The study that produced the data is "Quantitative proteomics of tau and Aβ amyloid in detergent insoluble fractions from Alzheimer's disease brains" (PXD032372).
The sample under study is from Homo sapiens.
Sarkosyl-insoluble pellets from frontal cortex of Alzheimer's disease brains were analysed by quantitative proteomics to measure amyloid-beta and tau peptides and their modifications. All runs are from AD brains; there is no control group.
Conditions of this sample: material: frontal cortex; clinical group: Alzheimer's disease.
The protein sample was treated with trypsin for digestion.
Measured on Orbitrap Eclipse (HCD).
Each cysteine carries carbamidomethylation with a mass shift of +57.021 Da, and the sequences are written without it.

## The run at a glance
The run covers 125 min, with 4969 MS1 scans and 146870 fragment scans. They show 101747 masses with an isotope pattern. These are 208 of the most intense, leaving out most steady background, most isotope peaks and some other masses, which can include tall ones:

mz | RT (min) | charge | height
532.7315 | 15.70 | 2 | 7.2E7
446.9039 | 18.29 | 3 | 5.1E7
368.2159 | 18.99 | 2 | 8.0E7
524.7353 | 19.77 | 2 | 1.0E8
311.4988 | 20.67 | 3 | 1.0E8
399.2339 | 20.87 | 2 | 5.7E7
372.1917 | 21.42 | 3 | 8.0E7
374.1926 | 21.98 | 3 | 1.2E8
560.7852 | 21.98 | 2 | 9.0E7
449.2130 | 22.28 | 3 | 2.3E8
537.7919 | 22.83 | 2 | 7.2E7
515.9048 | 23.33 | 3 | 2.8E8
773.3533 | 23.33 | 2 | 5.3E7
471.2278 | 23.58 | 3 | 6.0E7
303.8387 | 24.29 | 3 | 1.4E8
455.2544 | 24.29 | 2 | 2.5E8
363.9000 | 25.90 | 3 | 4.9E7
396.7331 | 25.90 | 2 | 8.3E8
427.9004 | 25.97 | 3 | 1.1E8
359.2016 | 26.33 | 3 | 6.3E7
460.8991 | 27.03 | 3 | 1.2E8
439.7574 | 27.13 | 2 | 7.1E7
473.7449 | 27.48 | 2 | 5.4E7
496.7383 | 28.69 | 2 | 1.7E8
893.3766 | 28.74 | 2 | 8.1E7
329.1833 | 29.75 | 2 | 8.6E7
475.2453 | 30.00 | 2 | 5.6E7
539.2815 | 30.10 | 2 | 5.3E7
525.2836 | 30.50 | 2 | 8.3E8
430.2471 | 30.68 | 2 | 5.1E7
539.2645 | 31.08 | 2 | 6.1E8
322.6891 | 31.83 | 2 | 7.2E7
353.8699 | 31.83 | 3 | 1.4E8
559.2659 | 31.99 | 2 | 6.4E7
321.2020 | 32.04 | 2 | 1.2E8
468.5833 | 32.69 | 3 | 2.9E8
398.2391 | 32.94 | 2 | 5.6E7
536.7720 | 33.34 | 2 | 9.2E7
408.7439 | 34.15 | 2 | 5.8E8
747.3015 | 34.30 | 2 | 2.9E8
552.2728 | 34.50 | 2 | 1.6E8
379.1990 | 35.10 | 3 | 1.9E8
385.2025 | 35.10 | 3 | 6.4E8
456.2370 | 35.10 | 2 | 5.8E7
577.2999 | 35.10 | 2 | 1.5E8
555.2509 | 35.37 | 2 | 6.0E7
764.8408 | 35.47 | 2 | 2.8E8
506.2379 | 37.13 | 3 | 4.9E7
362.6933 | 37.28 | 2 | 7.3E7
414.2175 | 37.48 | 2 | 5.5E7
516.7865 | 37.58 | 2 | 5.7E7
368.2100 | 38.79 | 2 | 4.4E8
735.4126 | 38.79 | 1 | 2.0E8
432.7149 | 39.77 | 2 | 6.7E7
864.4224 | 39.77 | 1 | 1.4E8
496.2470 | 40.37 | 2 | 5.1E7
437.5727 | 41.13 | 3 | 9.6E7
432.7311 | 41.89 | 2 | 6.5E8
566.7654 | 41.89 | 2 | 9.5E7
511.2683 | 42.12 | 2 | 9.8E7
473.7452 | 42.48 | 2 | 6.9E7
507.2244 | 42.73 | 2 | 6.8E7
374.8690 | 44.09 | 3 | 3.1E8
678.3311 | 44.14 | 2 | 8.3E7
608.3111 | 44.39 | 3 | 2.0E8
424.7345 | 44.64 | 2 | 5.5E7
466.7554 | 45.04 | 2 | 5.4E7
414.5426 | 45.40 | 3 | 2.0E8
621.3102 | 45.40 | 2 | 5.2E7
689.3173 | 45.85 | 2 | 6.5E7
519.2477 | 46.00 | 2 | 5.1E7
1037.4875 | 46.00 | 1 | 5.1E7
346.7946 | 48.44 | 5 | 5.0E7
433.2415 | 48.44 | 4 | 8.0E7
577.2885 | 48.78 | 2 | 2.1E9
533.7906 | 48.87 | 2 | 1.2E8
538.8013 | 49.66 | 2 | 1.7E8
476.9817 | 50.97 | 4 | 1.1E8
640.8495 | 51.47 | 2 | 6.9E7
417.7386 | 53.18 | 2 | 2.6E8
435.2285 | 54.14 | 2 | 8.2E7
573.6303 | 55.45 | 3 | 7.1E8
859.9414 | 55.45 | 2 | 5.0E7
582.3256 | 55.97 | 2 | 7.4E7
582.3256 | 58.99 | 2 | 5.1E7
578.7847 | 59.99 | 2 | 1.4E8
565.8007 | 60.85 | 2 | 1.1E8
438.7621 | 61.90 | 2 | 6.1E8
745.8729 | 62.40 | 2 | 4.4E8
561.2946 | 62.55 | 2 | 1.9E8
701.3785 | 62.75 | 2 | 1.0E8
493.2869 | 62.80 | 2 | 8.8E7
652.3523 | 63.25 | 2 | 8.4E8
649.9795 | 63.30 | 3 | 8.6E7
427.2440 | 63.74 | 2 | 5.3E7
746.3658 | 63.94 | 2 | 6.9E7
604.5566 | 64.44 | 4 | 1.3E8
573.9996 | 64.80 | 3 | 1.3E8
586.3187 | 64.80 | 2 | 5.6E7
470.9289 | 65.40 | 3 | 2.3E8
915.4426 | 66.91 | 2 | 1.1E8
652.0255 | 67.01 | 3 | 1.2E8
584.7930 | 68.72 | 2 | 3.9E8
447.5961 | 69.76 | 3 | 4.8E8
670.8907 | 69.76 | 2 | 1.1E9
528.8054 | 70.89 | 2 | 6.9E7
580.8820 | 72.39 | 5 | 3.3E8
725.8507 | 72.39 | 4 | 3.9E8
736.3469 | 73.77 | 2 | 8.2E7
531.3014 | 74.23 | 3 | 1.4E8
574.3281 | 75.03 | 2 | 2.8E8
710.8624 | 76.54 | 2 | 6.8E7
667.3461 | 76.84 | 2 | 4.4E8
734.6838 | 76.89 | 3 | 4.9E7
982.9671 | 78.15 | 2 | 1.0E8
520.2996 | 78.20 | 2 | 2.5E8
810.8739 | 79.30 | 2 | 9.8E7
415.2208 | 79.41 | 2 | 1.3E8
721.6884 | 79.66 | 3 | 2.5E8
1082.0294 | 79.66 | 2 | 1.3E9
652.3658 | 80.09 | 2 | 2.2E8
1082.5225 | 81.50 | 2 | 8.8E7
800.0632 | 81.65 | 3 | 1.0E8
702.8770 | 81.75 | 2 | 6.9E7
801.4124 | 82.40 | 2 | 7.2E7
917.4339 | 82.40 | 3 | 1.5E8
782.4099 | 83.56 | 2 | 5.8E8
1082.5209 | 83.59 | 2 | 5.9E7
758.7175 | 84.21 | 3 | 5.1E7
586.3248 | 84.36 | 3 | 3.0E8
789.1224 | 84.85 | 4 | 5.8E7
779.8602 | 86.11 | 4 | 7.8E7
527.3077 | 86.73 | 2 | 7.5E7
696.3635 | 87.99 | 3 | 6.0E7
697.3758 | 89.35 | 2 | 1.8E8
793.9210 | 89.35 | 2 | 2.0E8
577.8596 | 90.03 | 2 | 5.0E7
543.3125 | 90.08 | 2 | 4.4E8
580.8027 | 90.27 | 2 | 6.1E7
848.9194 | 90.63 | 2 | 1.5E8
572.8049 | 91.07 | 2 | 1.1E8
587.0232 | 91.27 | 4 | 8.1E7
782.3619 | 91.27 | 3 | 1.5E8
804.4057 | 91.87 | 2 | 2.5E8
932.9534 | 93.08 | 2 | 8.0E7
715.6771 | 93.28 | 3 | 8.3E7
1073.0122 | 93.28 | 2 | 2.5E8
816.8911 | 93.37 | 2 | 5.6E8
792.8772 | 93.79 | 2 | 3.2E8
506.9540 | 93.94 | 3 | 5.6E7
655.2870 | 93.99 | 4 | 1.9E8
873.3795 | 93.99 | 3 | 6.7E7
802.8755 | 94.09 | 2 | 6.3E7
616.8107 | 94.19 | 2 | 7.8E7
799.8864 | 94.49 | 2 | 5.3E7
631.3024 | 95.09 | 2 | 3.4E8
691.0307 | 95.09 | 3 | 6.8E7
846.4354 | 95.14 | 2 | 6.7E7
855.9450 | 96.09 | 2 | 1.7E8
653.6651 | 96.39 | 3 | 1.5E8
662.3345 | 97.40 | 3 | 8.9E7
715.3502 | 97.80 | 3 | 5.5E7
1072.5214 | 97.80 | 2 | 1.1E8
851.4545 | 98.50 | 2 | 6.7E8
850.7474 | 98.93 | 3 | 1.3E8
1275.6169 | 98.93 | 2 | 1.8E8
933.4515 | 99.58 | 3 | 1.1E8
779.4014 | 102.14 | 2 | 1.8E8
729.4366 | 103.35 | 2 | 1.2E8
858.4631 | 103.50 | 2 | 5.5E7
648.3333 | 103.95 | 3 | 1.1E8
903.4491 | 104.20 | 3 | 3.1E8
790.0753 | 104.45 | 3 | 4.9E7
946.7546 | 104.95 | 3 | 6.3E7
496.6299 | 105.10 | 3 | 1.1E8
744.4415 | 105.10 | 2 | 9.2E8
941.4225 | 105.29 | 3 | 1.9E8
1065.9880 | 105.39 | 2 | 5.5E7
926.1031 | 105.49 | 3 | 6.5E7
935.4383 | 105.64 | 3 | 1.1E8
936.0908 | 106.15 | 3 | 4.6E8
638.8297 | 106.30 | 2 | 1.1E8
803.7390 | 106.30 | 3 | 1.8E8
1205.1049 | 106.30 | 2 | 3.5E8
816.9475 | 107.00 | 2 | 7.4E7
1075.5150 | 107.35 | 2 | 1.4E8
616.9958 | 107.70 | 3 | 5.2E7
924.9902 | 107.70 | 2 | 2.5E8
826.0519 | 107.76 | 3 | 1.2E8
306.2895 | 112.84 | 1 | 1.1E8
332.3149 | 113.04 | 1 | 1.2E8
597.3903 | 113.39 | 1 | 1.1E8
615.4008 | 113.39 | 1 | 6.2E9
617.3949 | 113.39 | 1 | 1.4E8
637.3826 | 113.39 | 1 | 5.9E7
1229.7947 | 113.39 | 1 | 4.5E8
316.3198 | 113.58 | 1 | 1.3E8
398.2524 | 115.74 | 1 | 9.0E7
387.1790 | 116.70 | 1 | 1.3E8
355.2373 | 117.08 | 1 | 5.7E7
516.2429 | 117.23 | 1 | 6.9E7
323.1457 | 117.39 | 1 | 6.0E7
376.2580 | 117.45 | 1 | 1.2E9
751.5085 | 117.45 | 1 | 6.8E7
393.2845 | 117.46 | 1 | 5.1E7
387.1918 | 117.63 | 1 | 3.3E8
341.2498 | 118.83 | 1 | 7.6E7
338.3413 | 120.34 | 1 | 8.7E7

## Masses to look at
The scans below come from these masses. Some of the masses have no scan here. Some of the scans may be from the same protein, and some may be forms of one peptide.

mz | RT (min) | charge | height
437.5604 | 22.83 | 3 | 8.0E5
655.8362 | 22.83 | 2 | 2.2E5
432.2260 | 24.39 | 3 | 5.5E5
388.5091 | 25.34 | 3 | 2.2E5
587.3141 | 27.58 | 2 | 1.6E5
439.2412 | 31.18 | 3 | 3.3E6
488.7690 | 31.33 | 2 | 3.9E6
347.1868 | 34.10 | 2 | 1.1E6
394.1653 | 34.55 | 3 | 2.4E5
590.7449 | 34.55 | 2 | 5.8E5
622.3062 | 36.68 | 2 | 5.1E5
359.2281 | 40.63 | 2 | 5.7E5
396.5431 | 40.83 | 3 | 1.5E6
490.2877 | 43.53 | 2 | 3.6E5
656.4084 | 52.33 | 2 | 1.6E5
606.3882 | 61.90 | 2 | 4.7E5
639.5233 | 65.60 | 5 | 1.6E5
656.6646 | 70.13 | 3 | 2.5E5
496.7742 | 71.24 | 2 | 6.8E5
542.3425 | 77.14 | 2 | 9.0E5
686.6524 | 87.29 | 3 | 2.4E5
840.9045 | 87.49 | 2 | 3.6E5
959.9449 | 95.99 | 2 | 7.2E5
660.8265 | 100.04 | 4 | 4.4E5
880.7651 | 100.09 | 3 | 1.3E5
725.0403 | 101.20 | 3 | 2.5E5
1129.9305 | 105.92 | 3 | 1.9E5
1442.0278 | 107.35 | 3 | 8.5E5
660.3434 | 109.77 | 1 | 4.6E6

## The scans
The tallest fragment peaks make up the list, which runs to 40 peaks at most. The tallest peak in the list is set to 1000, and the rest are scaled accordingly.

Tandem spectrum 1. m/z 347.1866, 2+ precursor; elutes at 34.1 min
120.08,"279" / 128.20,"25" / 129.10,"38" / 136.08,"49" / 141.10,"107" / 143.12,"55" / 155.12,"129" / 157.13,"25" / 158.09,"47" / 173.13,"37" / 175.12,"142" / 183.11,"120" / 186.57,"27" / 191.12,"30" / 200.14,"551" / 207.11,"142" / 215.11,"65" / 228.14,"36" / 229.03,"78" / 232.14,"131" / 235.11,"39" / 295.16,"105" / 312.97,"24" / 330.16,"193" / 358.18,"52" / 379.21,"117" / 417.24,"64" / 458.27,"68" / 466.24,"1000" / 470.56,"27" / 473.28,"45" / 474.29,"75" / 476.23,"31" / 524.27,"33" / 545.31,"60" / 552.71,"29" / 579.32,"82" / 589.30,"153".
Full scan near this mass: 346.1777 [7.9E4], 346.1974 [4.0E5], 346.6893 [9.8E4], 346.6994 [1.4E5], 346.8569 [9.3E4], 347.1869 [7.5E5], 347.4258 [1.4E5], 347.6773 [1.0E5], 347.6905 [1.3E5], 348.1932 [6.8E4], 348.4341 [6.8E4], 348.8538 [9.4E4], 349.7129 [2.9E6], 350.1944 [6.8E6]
Potential peptides:
1) GGISFGR, probability 99%
Source protein: Astrotactin-2 (ASTN2, O75129)
Identified fragments:
immonium F	120.08
y1-NH3	158.09
y1	175.12
a3	200.14
internal SF-CO	207.11
y2-NH3	215.11
b3	228.14
y2	232.14
internal SF	235.11
y3	379.21
y4	466.24
y5	579.32

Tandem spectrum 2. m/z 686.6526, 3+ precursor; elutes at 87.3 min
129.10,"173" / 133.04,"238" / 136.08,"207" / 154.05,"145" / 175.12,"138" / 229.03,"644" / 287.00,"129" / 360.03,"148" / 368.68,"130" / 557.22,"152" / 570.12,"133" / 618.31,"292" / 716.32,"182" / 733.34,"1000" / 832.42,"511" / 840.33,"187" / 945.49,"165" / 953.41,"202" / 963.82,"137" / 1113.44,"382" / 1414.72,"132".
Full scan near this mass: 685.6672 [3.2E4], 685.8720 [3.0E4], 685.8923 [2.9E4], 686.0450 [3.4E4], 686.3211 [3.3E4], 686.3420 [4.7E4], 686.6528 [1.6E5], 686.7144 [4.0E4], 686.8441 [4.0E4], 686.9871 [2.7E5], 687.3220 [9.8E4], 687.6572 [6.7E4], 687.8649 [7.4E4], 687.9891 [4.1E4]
Potential peptides:
1) GYGHYFDLCLVN(deam)SNLER, probability 80%
2) GYGHYFDLCLVNSN(deam)LER, probability 10%
Source protein: MAGUK p55 subfamily member 2 (MPP2, Q14168)
Identified fragments for the leading candidate:
immonium C(cam)	133.04
immonium Y	136.08
y1	175.12
b9++	557.22
y5	618.31
y6-NH3	716.32
y6	733.34
y7	832.42
b7	840.33
y8	945.49
b8	953.41
b9	1113.44

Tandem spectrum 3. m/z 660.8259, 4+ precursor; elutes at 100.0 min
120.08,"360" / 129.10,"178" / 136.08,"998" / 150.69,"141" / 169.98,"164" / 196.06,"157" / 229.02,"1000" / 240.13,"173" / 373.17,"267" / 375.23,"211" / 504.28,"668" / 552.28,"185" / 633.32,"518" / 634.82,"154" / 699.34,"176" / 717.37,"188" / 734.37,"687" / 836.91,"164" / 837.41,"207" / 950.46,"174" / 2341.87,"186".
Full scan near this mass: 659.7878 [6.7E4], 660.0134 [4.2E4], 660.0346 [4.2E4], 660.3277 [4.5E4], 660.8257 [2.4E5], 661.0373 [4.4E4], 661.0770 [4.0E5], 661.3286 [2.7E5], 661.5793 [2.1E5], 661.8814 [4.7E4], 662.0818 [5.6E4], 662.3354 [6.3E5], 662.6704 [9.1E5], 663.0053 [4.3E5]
Potential peptides:
1) EKDPFEVDLSHVYLAYTEESLR, probability 90%
Source protein: Kinesin-like protein KIF3A (KIF3A, Q9Y496)
Identified fragments:
immonium F	120.08
immonium Y	136.08
b2-H2O	240.13
b3	373.17
y3	375.23
y4	504.28
y5	633.32
y6	734.37
b14++	836.91
b14++ isotope	837.41
y8-H2O	950.46

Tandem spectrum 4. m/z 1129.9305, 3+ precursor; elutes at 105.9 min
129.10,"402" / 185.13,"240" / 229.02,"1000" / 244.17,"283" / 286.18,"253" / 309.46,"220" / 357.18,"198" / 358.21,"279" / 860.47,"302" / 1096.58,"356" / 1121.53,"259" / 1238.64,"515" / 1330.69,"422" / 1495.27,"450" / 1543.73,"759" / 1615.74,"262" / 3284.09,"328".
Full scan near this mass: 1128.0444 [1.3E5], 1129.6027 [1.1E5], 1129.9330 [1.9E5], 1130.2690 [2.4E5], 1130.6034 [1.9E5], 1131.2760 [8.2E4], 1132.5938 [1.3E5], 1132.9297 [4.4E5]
Potential peptides:
1) LATLGGSQALGLDGEIGN(deam)FEVGKEFDAILINPK, probability 85%
Source protein: Guanine deaminase (GDA, Q9Y2T3)
Identified fragments:
y1-H2O	129.10
b2	185.13
y2	244.17
b3	286.18
internal GEIG	357.18
y3	358.21
y15++	860.47
y23++	1238.64
y25++	1330.69
y29++	1495.27

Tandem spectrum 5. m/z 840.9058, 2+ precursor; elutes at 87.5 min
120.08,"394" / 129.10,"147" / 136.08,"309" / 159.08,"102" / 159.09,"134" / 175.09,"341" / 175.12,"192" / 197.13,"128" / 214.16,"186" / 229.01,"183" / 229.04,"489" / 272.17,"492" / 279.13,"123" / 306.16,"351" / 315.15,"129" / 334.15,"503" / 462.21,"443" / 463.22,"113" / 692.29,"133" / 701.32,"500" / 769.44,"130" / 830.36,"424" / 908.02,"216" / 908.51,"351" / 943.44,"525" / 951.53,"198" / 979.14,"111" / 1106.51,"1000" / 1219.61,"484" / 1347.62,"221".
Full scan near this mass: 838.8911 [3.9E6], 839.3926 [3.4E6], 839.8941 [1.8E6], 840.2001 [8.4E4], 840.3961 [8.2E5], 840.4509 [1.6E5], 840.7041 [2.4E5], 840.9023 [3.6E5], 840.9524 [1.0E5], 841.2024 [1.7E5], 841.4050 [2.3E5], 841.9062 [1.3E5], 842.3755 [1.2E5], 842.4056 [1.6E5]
Potential peptides:
1) FWQIYIEGQDEPR, probability 99%
Source protein: Enhancer of mRNA-decapping protein 4 (EDC4, Q6P2E9)
Identified fragments:
immonium F	120.08
immonium Y	136.08
immonium W	159.09
y1	175.12
y2	272.17
a2	306.16
internal WQ	315.15
b2	334.15
b3	462.21
y8-H2O++	463.22
y6	701.32
y7	830.36
y8	943.44
y9	1106.51
y10	1219.61

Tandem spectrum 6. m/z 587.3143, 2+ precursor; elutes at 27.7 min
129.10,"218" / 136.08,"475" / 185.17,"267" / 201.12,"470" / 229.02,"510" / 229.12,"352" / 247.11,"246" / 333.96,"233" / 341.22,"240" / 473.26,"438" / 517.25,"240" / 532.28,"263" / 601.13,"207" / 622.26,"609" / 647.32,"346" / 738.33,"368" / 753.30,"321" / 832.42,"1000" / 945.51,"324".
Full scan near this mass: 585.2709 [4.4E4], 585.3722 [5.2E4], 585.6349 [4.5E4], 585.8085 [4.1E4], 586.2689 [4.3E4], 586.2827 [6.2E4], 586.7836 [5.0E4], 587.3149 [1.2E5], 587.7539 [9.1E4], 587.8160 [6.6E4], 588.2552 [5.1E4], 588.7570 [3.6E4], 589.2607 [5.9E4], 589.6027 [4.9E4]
Potential peptides:
1) DLLGKDQTQR, probability 90%
Source protein: Kinesin-like protein KIF3A (KIF3A, Q9Y496)
Identified fragments:
a2	201.12
b2	229.12
y8++	473.26
y4	532.28
y5	647.32
y7	832.42
y8	945.51

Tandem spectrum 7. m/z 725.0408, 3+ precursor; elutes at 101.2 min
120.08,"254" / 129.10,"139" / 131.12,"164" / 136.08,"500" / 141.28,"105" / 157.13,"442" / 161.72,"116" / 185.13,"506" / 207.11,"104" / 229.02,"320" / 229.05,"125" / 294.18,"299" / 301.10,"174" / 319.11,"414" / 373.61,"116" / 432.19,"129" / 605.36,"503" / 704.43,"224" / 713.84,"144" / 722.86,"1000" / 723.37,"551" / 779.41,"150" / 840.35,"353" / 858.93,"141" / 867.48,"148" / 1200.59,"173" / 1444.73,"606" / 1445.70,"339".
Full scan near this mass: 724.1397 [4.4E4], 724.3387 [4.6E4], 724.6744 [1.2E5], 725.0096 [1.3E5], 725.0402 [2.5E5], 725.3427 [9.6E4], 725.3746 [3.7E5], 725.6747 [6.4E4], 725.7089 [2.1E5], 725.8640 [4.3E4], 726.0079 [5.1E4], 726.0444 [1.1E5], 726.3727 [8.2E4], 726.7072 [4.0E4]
Potential peptides:
1) ALLCGTLPFDDEHVPTLFK, probability 90%
Source protein: 5'-AMP-activated protein kinase catalytic subunit alpha-2 (PRKAA2, P54646)
Identified fragments:
immonium F	120.08
y1-H2O	129.10
a2	157.13
b2	185.13
y2	294.18
internal CGT-H2O	301.10
internal CGT	319.11
internal LCGT	432.19
y5	605.36
y6	704.43
y12++	722.86
y13++	779.41
y10	1200.59

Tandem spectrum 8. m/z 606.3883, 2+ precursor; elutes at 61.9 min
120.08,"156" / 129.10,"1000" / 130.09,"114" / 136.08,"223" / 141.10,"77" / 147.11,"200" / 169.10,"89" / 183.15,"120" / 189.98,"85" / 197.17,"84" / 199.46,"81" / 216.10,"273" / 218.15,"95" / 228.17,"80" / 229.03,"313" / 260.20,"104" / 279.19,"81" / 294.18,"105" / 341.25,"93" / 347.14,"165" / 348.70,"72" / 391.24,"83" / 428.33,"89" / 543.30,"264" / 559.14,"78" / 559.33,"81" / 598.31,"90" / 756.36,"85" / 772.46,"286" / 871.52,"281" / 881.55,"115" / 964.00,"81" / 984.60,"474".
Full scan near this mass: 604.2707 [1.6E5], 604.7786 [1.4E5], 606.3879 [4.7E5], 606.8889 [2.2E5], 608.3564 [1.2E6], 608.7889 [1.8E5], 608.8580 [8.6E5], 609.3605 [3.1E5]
Potential peptides:
1) KVIVGGVDLLAK, probability 99%
Source protein: Kinesin-like protein KIF3A (KIF3A, Q9Y496)
Identified fragments:
y1-H2O	129.10
y1-NH3	130.09
y1	147.11
y2	218.15
b2	228.17
b3	341.25
y8	772.46
y9	871.52
b9	881.55
y10	984.60

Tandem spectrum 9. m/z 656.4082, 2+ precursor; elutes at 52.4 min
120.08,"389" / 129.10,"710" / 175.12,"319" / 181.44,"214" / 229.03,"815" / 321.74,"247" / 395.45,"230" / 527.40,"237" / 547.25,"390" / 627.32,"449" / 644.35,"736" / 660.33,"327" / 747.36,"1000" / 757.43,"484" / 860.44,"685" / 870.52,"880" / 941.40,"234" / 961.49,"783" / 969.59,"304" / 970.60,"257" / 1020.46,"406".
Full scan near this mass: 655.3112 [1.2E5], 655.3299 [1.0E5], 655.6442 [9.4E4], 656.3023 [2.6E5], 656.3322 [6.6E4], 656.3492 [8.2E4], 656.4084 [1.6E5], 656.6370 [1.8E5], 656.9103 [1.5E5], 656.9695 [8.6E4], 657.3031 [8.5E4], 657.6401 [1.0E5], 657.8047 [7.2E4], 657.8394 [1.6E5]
Potential peptides:
1) KTLVLIGAQGVGR, probability 90%
Source protein: MAGUK p55 subfamily member 2 (MPP2, Q14168) (or a close relative)
Identified fragments:
y1	175.12
y7-NH3	627.32
y7	644.35
y8	757.43
y9	870.52
y10	969.59

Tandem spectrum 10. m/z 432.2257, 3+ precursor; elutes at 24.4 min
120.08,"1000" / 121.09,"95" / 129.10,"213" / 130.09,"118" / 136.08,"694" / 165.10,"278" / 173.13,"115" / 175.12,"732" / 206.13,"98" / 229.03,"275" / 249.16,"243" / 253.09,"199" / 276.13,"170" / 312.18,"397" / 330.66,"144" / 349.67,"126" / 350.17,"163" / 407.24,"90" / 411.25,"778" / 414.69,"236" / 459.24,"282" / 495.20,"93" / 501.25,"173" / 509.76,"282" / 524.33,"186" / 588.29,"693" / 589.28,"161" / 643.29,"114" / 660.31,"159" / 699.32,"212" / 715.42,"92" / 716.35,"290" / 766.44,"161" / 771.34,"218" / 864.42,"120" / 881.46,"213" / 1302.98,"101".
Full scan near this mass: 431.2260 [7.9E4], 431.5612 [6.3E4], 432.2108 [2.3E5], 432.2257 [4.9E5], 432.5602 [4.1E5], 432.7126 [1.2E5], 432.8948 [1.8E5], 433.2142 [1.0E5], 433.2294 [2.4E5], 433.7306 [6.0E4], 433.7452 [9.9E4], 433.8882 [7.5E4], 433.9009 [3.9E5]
Potential peptides:
1) YLHDNQIVHR, probability 99%
Source protein: Mitogen-activated protein kinase kinase kinase 5 (MAP3K5, Q99683)
Identified fragments:
immonium Y	136.08
y1	175.12
y3++	206.13
a2	249.16
internal HD	253.09
y2	312.18
y3	411.25
internal HDNQ	495.20
y8-NH3++	501.25
y8++	509.76
y4	524.33
b5	643.29
y6	766.44
b6	771.34
y7	881.46

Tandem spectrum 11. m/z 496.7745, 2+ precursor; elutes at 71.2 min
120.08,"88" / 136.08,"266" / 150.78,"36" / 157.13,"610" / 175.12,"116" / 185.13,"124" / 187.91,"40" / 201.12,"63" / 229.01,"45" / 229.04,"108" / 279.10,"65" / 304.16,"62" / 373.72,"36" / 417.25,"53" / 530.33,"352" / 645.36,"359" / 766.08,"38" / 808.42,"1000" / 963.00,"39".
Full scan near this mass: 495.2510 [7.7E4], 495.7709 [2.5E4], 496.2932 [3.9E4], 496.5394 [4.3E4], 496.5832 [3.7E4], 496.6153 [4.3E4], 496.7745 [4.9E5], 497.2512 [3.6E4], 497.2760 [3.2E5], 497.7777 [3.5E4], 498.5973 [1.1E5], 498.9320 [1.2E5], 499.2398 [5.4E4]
Potential peptides:
1) AIYDLIER, probability 99%
Source protein: Arf-GAP with GTPase, ANK repeat and PH domain-containing protein 3 (AGAP3, Q96P47)
Identified fragments:
immonium Y	136.08
a2	157.13
y1	175.12
b2	185.13
internal YD	279.10
y2	304.16
y3	417.25
y4	530.33
y5	645.36
y6	808.42

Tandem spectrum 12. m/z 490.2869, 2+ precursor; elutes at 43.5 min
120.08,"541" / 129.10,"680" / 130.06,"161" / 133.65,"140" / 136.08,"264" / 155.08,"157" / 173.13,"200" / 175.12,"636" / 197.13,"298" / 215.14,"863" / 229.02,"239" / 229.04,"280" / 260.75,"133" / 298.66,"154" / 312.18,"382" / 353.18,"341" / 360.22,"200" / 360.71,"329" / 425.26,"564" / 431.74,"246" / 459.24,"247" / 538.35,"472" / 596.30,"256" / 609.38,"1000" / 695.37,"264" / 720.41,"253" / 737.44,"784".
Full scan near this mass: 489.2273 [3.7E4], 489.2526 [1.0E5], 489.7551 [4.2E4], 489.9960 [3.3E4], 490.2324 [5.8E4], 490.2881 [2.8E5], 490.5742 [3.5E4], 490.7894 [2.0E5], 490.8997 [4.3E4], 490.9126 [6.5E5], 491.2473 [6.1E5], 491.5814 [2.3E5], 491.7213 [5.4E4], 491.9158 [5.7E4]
Potential peptides:
1) ELQALLHR, probability 99%
Source protein: Mitogen-activated protein kinase kinase kinase 5 (MAP3K5, Q99683)
Identified fragments:
y1	175.12
a2	215.14
y2	312.18
b3-H2O	353.18
y6-NH3++	360.71
y3	425.26
y4	538.35
y5	609.38
y6-NH3	720.41
y6	737.44

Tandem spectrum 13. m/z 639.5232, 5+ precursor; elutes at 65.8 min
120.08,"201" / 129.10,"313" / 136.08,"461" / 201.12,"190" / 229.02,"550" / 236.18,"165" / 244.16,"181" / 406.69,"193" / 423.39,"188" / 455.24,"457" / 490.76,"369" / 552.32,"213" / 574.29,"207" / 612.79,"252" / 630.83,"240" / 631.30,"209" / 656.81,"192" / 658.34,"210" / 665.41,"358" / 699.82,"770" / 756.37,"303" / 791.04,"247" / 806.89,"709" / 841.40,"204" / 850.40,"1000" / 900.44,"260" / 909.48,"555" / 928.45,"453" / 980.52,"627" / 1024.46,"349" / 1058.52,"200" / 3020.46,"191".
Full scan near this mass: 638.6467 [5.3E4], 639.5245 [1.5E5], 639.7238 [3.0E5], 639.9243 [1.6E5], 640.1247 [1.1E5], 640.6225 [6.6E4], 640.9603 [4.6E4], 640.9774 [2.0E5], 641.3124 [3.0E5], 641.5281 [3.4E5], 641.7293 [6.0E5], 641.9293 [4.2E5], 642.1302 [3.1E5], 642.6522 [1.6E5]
Potential peptides:
1) RPQAVIEDAVATSGVSTLSSTVSHDSQSAHR, probability 90%
Source protein: Mitogen-activated protein kinase kinase kinase 5 (MAP3K5, Q99683)
Identified fragments:
internal LS	201.12
b8++	455.24
b9++	490.76
b5	552.32
y11++	612.79
b6	665.41
y13++	699.82
y14++	756.37
y15++	806.89
y16-H2O++	841.40
y16++	850.40
b8	909.48
y18++	928.45
b9	980.52
y9	1024.46
y30-NH3	3020.46

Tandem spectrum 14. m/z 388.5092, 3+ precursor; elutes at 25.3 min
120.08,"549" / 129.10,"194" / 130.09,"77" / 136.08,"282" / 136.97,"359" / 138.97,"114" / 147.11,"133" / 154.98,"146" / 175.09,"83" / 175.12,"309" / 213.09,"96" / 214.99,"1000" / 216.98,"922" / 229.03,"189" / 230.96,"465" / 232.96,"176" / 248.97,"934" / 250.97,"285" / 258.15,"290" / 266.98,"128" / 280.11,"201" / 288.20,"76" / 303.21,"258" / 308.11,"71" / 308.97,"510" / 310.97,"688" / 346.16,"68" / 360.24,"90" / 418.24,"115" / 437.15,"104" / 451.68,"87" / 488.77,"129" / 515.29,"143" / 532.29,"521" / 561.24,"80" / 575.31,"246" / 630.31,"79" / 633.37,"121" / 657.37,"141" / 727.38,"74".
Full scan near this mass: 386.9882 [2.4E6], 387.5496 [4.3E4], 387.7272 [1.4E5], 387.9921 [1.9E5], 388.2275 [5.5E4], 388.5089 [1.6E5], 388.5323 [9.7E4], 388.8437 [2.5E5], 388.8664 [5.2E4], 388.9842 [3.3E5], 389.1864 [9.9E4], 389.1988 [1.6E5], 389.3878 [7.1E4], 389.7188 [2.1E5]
Potential peptides:
1) CFEPDPDKR, probability 99%
Source protein: Mitogen-activated protein kinase kinase kinase 5 (MAP3K5, Q99683)
Identified fragments:
immonium F	120.08
y1	175.12
y4++	258.15
a2	280.11
y2	303.21
b2	308.11
y3	418.24
b3	437.15
y4	515.29
y5	630.31
y6	727.38

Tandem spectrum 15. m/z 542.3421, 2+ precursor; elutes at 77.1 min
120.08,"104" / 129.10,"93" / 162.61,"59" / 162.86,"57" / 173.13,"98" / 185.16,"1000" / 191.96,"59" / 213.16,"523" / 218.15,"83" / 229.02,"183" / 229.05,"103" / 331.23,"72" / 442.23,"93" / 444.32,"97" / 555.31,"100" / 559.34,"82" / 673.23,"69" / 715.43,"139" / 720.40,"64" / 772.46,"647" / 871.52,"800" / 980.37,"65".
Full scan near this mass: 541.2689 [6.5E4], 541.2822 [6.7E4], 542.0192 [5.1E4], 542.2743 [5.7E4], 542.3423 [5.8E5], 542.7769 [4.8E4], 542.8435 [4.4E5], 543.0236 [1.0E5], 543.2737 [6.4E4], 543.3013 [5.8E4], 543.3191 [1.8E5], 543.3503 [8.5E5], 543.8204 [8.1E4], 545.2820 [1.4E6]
Against scan 8, the neutral mass is about 128.09 Da lighter. Recurring here: that scan's y2, y8 and y9. Shifted by that mass: that scan's b3 to 213.16 (b2 here).
Potential peptides:
1) VIVGGVDLLAK, probability 99%
Source protein: Kinesin-like protein KIF3A (KIF3A, Q9Y496)
Identified fragments:
y1-H2O	129.10
a2	185.16
b2	213.16
y2	218.15
y3	331.23
y4	444.32
y5	559.34
y7	715.43
y8	772.46
y9	871.52

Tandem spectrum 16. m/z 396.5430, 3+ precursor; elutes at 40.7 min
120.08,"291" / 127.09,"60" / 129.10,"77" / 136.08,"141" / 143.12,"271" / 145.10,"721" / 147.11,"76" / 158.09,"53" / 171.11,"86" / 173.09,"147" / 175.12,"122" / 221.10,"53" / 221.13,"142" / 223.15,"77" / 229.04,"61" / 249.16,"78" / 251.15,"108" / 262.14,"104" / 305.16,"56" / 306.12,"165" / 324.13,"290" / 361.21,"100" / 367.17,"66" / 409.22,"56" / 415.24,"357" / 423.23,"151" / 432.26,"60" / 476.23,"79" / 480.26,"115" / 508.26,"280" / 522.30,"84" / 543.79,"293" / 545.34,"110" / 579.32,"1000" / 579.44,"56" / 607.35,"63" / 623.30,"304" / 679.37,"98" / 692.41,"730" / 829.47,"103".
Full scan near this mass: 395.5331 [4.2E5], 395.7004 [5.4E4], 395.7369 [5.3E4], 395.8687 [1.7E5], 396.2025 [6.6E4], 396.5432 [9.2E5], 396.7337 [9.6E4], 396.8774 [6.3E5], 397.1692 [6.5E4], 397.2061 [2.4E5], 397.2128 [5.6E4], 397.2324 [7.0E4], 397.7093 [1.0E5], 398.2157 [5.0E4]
Potential peptides:
1) TAGEHLGVTFR, probability 99%
Source protein: MAGUK p55 subfamily member 2 (MPP2, Q14168)
Identified fragments:
immonium F	120.08
internal LG-CO	143.12
a2	145.10
y1-NH3	158.09
internal LG	171.11
b2	173.09
y1	175.12
internal HL-CO	223.15
internal HL	251.15
y2-NH3	305.16
internal GEH-H2O	306.12
internal GEH	324.13
y7++	415.24
y3	423.23
y9++	508.26
y4	522.30
y10++	543.79
y5	579.32
y6	692.41
y7	829.47

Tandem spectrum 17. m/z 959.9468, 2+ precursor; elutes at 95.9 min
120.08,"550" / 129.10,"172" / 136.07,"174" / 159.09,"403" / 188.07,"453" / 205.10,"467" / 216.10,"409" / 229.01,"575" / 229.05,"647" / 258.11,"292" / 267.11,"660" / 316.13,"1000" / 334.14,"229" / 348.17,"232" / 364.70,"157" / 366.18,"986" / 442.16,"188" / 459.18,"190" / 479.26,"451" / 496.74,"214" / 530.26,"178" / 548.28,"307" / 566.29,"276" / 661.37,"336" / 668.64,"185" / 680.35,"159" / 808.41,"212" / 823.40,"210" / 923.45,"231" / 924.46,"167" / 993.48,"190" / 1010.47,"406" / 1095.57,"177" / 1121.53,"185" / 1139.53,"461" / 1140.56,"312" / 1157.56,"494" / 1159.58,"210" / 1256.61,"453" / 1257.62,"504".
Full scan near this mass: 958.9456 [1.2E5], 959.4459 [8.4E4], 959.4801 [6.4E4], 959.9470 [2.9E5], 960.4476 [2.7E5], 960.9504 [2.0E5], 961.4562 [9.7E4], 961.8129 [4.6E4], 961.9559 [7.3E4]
Potential peptides:
1) EHVISIEDSFVNSQEW, probability 99%
Source protein: Arf-GAP with GTPase, ANK repeat and PH domain-containing protein 3 (AGAP3, Q96P47)
Identified fragments:
immonium F	120.08
immonium W	159.09
y1	205.10
internal SQ	216.10
internal QE	258.11
b2	267.11
y2-H2O	316.13
y2	334.14
b3-H2O	348.17
b3	366.18
b4	479.26
b9-H2O++	496.74
b5-H2O	548.28
b5	566.29
b6-H2O	661.37
b7	808.41
b8	923.45
b9	1010.47
b10-H2O	1139.53
b10	1157.56
b11	1256.61
b11 isotope	1257.62

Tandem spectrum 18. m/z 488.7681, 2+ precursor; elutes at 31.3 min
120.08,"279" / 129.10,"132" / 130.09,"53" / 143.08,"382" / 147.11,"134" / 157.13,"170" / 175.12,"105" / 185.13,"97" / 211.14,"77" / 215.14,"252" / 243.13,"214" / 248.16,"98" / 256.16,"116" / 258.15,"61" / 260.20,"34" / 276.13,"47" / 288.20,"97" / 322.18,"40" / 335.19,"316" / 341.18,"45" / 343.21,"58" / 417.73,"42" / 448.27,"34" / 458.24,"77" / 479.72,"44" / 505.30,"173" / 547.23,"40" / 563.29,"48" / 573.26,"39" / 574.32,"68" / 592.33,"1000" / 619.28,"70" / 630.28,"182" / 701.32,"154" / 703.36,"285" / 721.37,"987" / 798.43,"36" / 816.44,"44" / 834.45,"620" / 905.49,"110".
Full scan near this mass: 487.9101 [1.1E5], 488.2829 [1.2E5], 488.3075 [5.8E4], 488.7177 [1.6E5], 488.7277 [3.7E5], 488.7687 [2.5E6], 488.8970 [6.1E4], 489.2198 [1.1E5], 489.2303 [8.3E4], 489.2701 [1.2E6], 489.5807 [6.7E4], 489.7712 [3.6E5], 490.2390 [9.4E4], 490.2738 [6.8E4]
Potential peptides:
1) AALESGISTK, probability 99%
Source protein: MAGUK p55 subfamily member 2 (MPP2, Q14168)
Identified fragments:
y1-H2O	129.10
y1-NH3	130.09
b2	143.08
y1	147.11
internal AL-CO	157.13
internal AL	185.13
internal LE-CO	215.14
internal LE	243.13
y2	248.16
b3	256.16
internal SGI	258.15
y3	335.19
y8++	417.73
y4	448.27
y5	505.30
y6-H2O	574.32
y6	592.33
y7-H2O	703.36
y7	721.37
y8-H2O	816.44
y8	834.45
y9	905.49

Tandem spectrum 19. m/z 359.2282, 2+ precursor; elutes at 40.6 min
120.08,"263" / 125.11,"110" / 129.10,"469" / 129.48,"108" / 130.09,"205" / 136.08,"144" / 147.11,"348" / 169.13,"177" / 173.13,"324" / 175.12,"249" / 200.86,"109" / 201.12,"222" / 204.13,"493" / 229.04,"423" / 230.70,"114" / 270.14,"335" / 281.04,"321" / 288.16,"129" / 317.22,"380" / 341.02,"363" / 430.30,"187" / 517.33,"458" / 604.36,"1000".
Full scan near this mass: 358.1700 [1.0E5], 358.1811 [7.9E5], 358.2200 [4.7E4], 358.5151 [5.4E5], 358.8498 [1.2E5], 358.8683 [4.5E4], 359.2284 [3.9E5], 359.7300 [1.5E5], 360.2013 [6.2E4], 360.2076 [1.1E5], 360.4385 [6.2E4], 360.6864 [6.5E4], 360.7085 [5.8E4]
Potential peptides:
1) LSSLLGK, probability 50%
2) LSSILGK, probability 50%
Source protein: Mitogen-activated protein kinase kinase kinase 5 (MAP3K5, Q99683) (or a close relative)
Identified fragments for the leading candidate:
y1-H2O	129.10
y1-NH3	130.09
y1	147.11
a2	173.13
b2	201.12
y2	204.13
b3-H2O	270.14
b3	288.16
y3	317.22
y4	430.30
y5	517.33
y6	604.36

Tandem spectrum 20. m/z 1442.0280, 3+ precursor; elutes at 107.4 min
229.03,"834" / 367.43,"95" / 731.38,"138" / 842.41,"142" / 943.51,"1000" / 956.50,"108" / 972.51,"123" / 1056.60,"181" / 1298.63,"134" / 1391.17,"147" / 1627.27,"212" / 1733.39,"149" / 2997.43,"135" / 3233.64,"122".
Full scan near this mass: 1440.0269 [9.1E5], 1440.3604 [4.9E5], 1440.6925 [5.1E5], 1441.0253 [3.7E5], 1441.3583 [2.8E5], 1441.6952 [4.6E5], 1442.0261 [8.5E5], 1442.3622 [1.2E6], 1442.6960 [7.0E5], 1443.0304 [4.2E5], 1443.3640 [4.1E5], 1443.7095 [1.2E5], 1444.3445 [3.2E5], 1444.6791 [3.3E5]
Potential peptides:
1) FNAGDLLQIVNQDDAN(deam)WWQACHVEGGSAGLIPSQLLEEK, probability 20%
2) FNAGDLLQIVNQDDANWWQ(deam)ACHVEGGSAGLIPSQLLEEK, probability 20%
3) FNAGDLLQIVNQDDANWWQACHVEGGSAGLIPSQLLEEK with an M+1 precursor, probability 10%
Source protein: MAGUK p55 subfamily member 2 (MPP2, Q14168), if the peptide is right
Identified fragments for the leading candidate:
b7	731.38
b8-NH3	842.41
y8	943.51
b9	972.51
y9	1056.60
y25++	1391.17
y29++	1627.27

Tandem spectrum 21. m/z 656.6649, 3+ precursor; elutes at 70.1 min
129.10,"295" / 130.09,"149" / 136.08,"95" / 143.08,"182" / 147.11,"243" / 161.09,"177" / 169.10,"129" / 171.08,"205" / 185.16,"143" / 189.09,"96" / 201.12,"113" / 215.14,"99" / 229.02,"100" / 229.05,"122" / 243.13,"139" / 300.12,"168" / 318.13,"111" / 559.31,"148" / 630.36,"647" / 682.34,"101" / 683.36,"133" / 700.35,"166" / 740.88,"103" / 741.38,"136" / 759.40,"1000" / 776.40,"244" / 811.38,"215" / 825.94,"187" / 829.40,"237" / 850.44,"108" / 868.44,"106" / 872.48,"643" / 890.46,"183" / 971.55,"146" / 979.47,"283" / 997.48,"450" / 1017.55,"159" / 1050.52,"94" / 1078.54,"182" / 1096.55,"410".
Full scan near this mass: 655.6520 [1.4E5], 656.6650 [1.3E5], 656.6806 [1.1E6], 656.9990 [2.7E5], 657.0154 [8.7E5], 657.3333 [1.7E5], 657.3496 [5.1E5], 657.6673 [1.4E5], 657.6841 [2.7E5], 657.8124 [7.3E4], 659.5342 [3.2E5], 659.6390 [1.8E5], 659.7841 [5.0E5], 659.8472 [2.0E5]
Potential peptides:
1) STEVAN(deam)GYKEDIDTALLK, probability 90%
Source protein: Transforming growth factor-beta receptor-associated protein 1 (TGFBRAP1, Q8WUH2)
Identified fragments:
y1-H2O	129.10
y1-NH3	130.09
immonium Y	136.08
y1	147.11
a2	161.09
b2-H2O	171.08
b2	189.09
b3-H2O	300.12
b3	318.13
y13++	740.88
y13++ isotope	741.38
y14++	776.40
y15++	825.94
y16++	890.46
y9	1017.55

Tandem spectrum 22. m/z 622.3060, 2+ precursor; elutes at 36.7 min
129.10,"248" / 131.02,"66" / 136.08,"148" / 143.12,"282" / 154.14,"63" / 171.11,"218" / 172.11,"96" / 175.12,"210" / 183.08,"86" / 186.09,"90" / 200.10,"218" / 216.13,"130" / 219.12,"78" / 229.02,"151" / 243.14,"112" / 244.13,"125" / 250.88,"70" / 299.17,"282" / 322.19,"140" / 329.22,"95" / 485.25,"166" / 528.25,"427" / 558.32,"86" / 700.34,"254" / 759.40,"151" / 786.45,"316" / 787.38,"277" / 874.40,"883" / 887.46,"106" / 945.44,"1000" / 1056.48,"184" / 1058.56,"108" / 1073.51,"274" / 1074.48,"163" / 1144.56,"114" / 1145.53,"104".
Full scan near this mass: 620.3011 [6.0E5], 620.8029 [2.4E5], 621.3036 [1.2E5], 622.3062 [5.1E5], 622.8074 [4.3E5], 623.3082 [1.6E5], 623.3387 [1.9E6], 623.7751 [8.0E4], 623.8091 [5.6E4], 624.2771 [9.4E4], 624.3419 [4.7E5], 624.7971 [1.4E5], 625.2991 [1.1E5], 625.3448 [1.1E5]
Potential peptides:
1) VAQASSSQYFR, probability 99%
Source protein: Mitogen-activated protein kinase kinase kinase 5 (MAP3K5, Q99683)
Identified fragments:
immonium Y	136.08
a2	143.12
b2	171.11
internal AQ-CO	172.11
y1	175.12
internal AQ	200.10
b3	299.17
y2	322.19
y3	485.25
y9-H2O++	528.25
y5	700.34
y6	787.38
y7	874.40
y8	945.44
y9-NH3	1056.48
y9	1073.51

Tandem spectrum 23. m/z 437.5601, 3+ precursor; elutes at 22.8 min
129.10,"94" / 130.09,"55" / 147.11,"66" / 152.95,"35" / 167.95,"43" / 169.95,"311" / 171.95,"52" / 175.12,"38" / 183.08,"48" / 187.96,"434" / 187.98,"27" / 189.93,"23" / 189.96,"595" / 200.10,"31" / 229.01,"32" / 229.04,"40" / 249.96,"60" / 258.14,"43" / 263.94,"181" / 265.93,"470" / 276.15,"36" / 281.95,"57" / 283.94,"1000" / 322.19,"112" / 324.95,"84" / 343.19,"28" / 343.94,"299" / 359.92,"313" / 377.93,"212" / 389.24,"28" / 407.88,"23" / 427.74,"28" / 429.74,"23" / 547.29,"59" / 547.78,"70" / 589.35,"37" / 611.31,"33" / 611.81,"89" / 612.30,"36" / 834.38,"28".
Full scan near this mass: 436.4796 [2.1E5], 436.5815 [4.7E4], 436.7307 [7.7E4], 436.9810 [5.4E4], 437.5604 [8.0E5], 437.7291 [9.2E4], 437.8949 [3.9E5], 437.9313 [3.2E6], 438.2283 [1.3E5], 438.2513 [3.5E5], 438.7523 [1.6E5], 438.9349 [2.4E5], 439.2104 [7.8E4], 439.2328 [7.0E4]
Potential peptides:
1) AQQEHQSLLEK, probability 90%
Source protein: Kinesin-like protein KIF3A (KIF3A, Q9Y496)
Identified fragments:
y1-H2O	129.10
y1-NH3	130.09
y1	147.11
b2-NH3	183.08
b2	200.10
y2-H2O	258.14
y2	276.15
y3	389.24
y7++	427.74
y9-H2O++	547.29
y9-NH3++	547.78
y5	589.35
y10-H2O++	611.31
y10-NH3++	611.81

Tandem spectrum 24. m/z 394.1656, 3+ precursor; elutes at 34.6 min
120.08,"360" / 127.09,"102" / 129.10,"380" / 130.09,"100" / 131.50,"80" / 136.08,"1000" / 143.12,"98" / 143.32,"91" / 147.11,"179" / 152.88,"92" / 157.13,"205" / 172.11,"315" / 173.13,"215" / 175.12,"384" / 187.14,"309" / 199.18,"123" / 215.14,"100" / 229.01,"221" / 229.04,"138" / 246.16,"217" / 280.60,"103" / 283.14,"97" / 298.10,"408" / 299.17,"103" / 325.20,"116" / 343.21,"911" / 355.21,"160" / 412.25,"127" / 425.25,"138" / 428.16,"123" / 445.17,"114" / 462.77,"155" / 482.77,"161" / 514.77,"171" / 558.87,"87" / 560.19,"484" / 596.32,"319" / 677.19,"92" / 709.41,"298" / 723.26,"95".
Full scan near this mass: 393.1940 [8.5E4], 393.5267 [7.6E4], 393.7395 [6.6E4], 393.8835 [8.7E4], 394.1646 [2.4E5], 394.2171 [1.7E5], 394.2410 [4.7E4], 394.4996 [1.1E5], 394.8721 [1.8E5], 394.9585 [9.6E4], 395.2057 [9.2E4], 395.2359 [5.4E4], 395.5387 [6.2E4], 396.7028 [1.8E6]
Potential peptides:
1) CHFDYDPAR, probability 99%
Source protein: MAGUK p55 subfamily member 2 (MPP2, Q14168)
Identified fragments:
immonium F	120.08
immonium Y	136.08
y3++	172.11
y1	175.12
y2	246.16
b4++	280.60
b2	298.10
y3-H2O	325.20
y3	343.21
b3	445.17
b4	560.19
b5	723.26

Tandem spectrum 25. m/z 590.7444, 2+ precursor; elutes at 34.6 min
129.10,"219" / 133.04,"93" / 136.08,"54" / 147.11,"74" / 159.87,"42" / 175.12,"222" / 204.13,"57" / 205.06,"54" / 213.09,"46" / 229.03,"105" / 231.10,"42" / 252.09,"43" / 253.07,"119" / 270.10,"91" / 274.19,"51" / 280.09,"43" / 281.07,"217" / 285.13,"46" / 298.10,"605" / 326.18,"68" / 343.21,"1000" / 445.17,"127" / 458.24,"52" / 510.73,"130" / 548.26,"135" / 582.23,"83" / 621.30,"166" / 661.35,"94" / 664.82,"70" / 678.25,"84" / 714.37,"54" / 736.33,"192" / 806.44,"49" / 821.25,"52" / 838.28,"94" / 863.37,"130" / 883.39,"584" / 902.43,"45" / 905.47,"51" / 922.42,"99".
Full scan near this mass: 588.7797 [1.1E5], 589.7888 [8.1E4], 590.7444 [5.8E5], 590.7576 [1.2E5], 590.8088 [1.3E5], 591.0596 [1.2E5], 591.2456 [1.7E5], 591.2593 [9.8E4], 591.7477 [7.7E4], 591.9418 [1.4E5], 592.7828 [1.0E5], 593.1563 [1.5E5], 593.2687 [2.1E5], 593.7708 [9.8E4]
Same neutral mass as scan 24, in a different charge state and at about the same time. Recurring here: that scan's b2, b3, y1 and y3.
Potential peptides:
1) CHFDYDPAR, probability 99%
Source protein: MAGUK p55 subfamily member 2 (MPP2, Q14168)
Identified fragments:
a1	133.04
immonium Y	136.08
y1	175.12
internal DP	213.09
a2	270.10
b2-H2O	280.09
internal HF	285.13
b2	298.10
y3-NH3	326.18
y3	343.21
b3	445.17
y8++	510.73
precursor-NH3++	582.23
y5	621.30
y6	736.33
b6	838.28
y7	883.39

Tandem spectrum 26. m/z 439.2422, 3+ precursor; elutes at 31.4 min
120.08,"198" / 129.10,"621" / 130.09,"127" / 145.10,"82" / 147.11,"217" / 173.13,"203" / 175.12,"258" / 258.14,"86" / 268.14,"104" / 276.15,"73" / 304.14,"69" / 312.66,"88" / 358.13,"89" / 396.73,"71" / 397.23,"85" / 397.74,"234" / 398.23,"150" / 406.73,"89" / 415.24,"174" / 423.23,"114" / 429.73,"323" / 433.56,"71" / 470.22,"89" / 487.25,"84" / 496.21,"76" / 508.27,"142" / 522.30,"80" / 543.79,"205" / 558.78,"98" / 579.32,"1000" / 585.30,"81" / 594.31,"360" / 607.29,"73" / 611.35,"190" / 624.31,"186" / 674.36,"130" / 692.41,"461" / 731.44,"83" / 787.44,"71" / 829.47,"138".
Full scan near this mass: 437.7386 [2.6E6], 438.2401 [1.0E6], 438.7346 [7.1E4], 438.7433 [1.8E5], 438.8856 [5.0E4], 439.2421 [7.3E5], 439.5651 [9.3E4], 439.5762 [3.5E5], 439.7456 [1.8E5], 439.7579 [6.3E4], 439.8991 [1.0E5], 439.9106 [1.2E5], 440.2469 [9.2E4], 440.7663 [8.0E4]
Relative to scan 16, the neutral mass is about 128.10 Da heavier. Shared peaks include scan 16's y3, y4, y5, y6, y7, y7++, y9++ and y10++.
Potential peptides:
1) KTAGEHLGVTFR, probability 99%
Source protein: MAGUK p55 subfamily member 2 (MPP2, Q14168)
Identified fragments:
immonium F	120.08
y1	175.12
internal GVT	258.14
b6-NH3++	304.14
b6++	312.66
y7++	415.24
y3	423.23
precursor-NH3+++	433.56
b5-NH3	470.22
b5	487.25
y9++	508.27
y4	522.30
y10++	543.79
y5	579.32
y11-H2O++	585.30
y11++	594.31
b6-NH3	607.29
b6	624.31
y6	692.41
y7	829.47

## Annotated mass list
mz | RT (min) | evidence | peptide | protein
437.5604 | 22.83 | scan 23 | AQQEHQSLLEK | KIF3A
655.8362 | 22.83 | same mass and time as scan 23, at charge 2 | AQQEHQSLLEK | KIF3A
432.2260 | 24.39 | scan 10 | YLHDNQIVHR | MAP3K5
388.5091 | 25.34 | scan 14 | CFEPDPDKR | MAP3K5
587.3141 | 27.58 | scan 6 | DLLGKDQTQR | KIF3A
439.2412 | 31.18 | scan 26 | KTAGEHLGVTFR | MPP2
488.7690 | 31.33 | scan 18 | AALESGISTK | MPP2
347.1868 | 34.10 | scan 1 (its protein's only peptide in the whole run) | GGISFGR | ASTN2 (rests on one peptide)
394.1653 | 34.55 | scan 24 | CHFDYDPAR | MPP2
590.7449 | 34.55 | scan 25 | CHFDYDPAR | MPP2
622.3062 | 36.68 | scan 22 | VAQASSSQYFR | MAP3K5
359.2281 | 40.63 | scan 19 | LSSLLGK (I or L uncertain) | MAP3K5 (or a close relative)
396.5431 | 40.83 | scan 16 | TAGEHLGVTFR | MPP2
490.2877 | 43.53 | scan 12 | ELQALLHR | MAP3K5
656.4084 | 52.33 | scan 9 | KTLVLIGAQGVGR | MPP2 (or a close relative)
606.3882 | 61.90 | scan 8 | KVIVGGVDLLAK | KIF3A
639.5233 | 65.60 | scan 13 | RPQAVIEDAVATSGVSTLSSTVSHDSQSAHR | MAP3K5
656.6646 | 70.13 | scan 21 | STEVAN(deam)GYKEDIDTALLK | TGFBRAP1
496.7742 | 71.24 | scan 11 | AIYDLIER | AGAP3
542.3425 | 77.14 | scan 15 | VIVGGVDLLAK | KIF3A
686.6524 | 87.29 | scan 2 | GYGHYFDLCLVN(deam)SNLER (site uncertain) | MPP2
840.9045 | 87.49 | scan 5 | FWQIYIEGQDEPR | EDC4
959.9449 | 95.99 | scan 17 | EHVISIEDSFVNSQEW | AGAP3
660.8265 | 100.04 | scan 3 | EKDPFEVDLSHVYLAYTEESLR | KIF3A
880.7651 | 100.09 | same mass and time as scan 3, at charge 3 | EKDPFEVDLSHVYLAYTEESLR | KIF3A
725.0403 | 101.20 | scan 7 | ALLCGTLPFDDEHVPTLFK | PRKAA2
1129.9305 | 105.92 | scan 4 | LATLGGSQALGLDGEIGN(deam)FEVGKEFDAILINPK | GDA
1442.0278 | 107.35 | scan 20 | FNAGDLLQIVNQDDAN(deam)WWQACHVEGGSAGLIPSQLLEEK (only a guess) | MPP2, if the peptide is right
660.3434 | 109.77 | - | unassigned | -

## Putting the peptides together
- Scans 2, 9, 16, 18, 24, 25 and 26: 6 peptides of MAGUK p55 subfamily member 2 (MPP2, Q14168). These scans cover residues 169-180, 256-264, 375-387, 506-515 and 535-551 of its 576 residues. 1 of the peptides could also come from a close relative. Scan 20 may belong here too.
- Scans 3, 6, 8, 15 and 23: 5 peptides of Kinesin-like protein KIF3A (KIF3A, Q9Y496). These scans cover residues 159-168, 461-471, 478-489 and 640-661 of its 699 residues.
- Scans 10, 12, 13, 14, 19 and 22: 6 peptides of Mitogen-activated protein kinase kinase kinase 5 (MAP3K5, Q99683). These scans cover residues 263-273, 459-465, 793-802, 918-926, 1209-1239 and 1265-1272 of its 1374 residues. 1 of the peptides could also come from a close relative.
- Scans 11 and 17: 2 peptides of Arf-GAP with GTPase, ANK repeat and PH domain-containing protein 3 (AGAP3, Q96P47). These scans cover residues 49-56 and 68-83 of its 875 residues.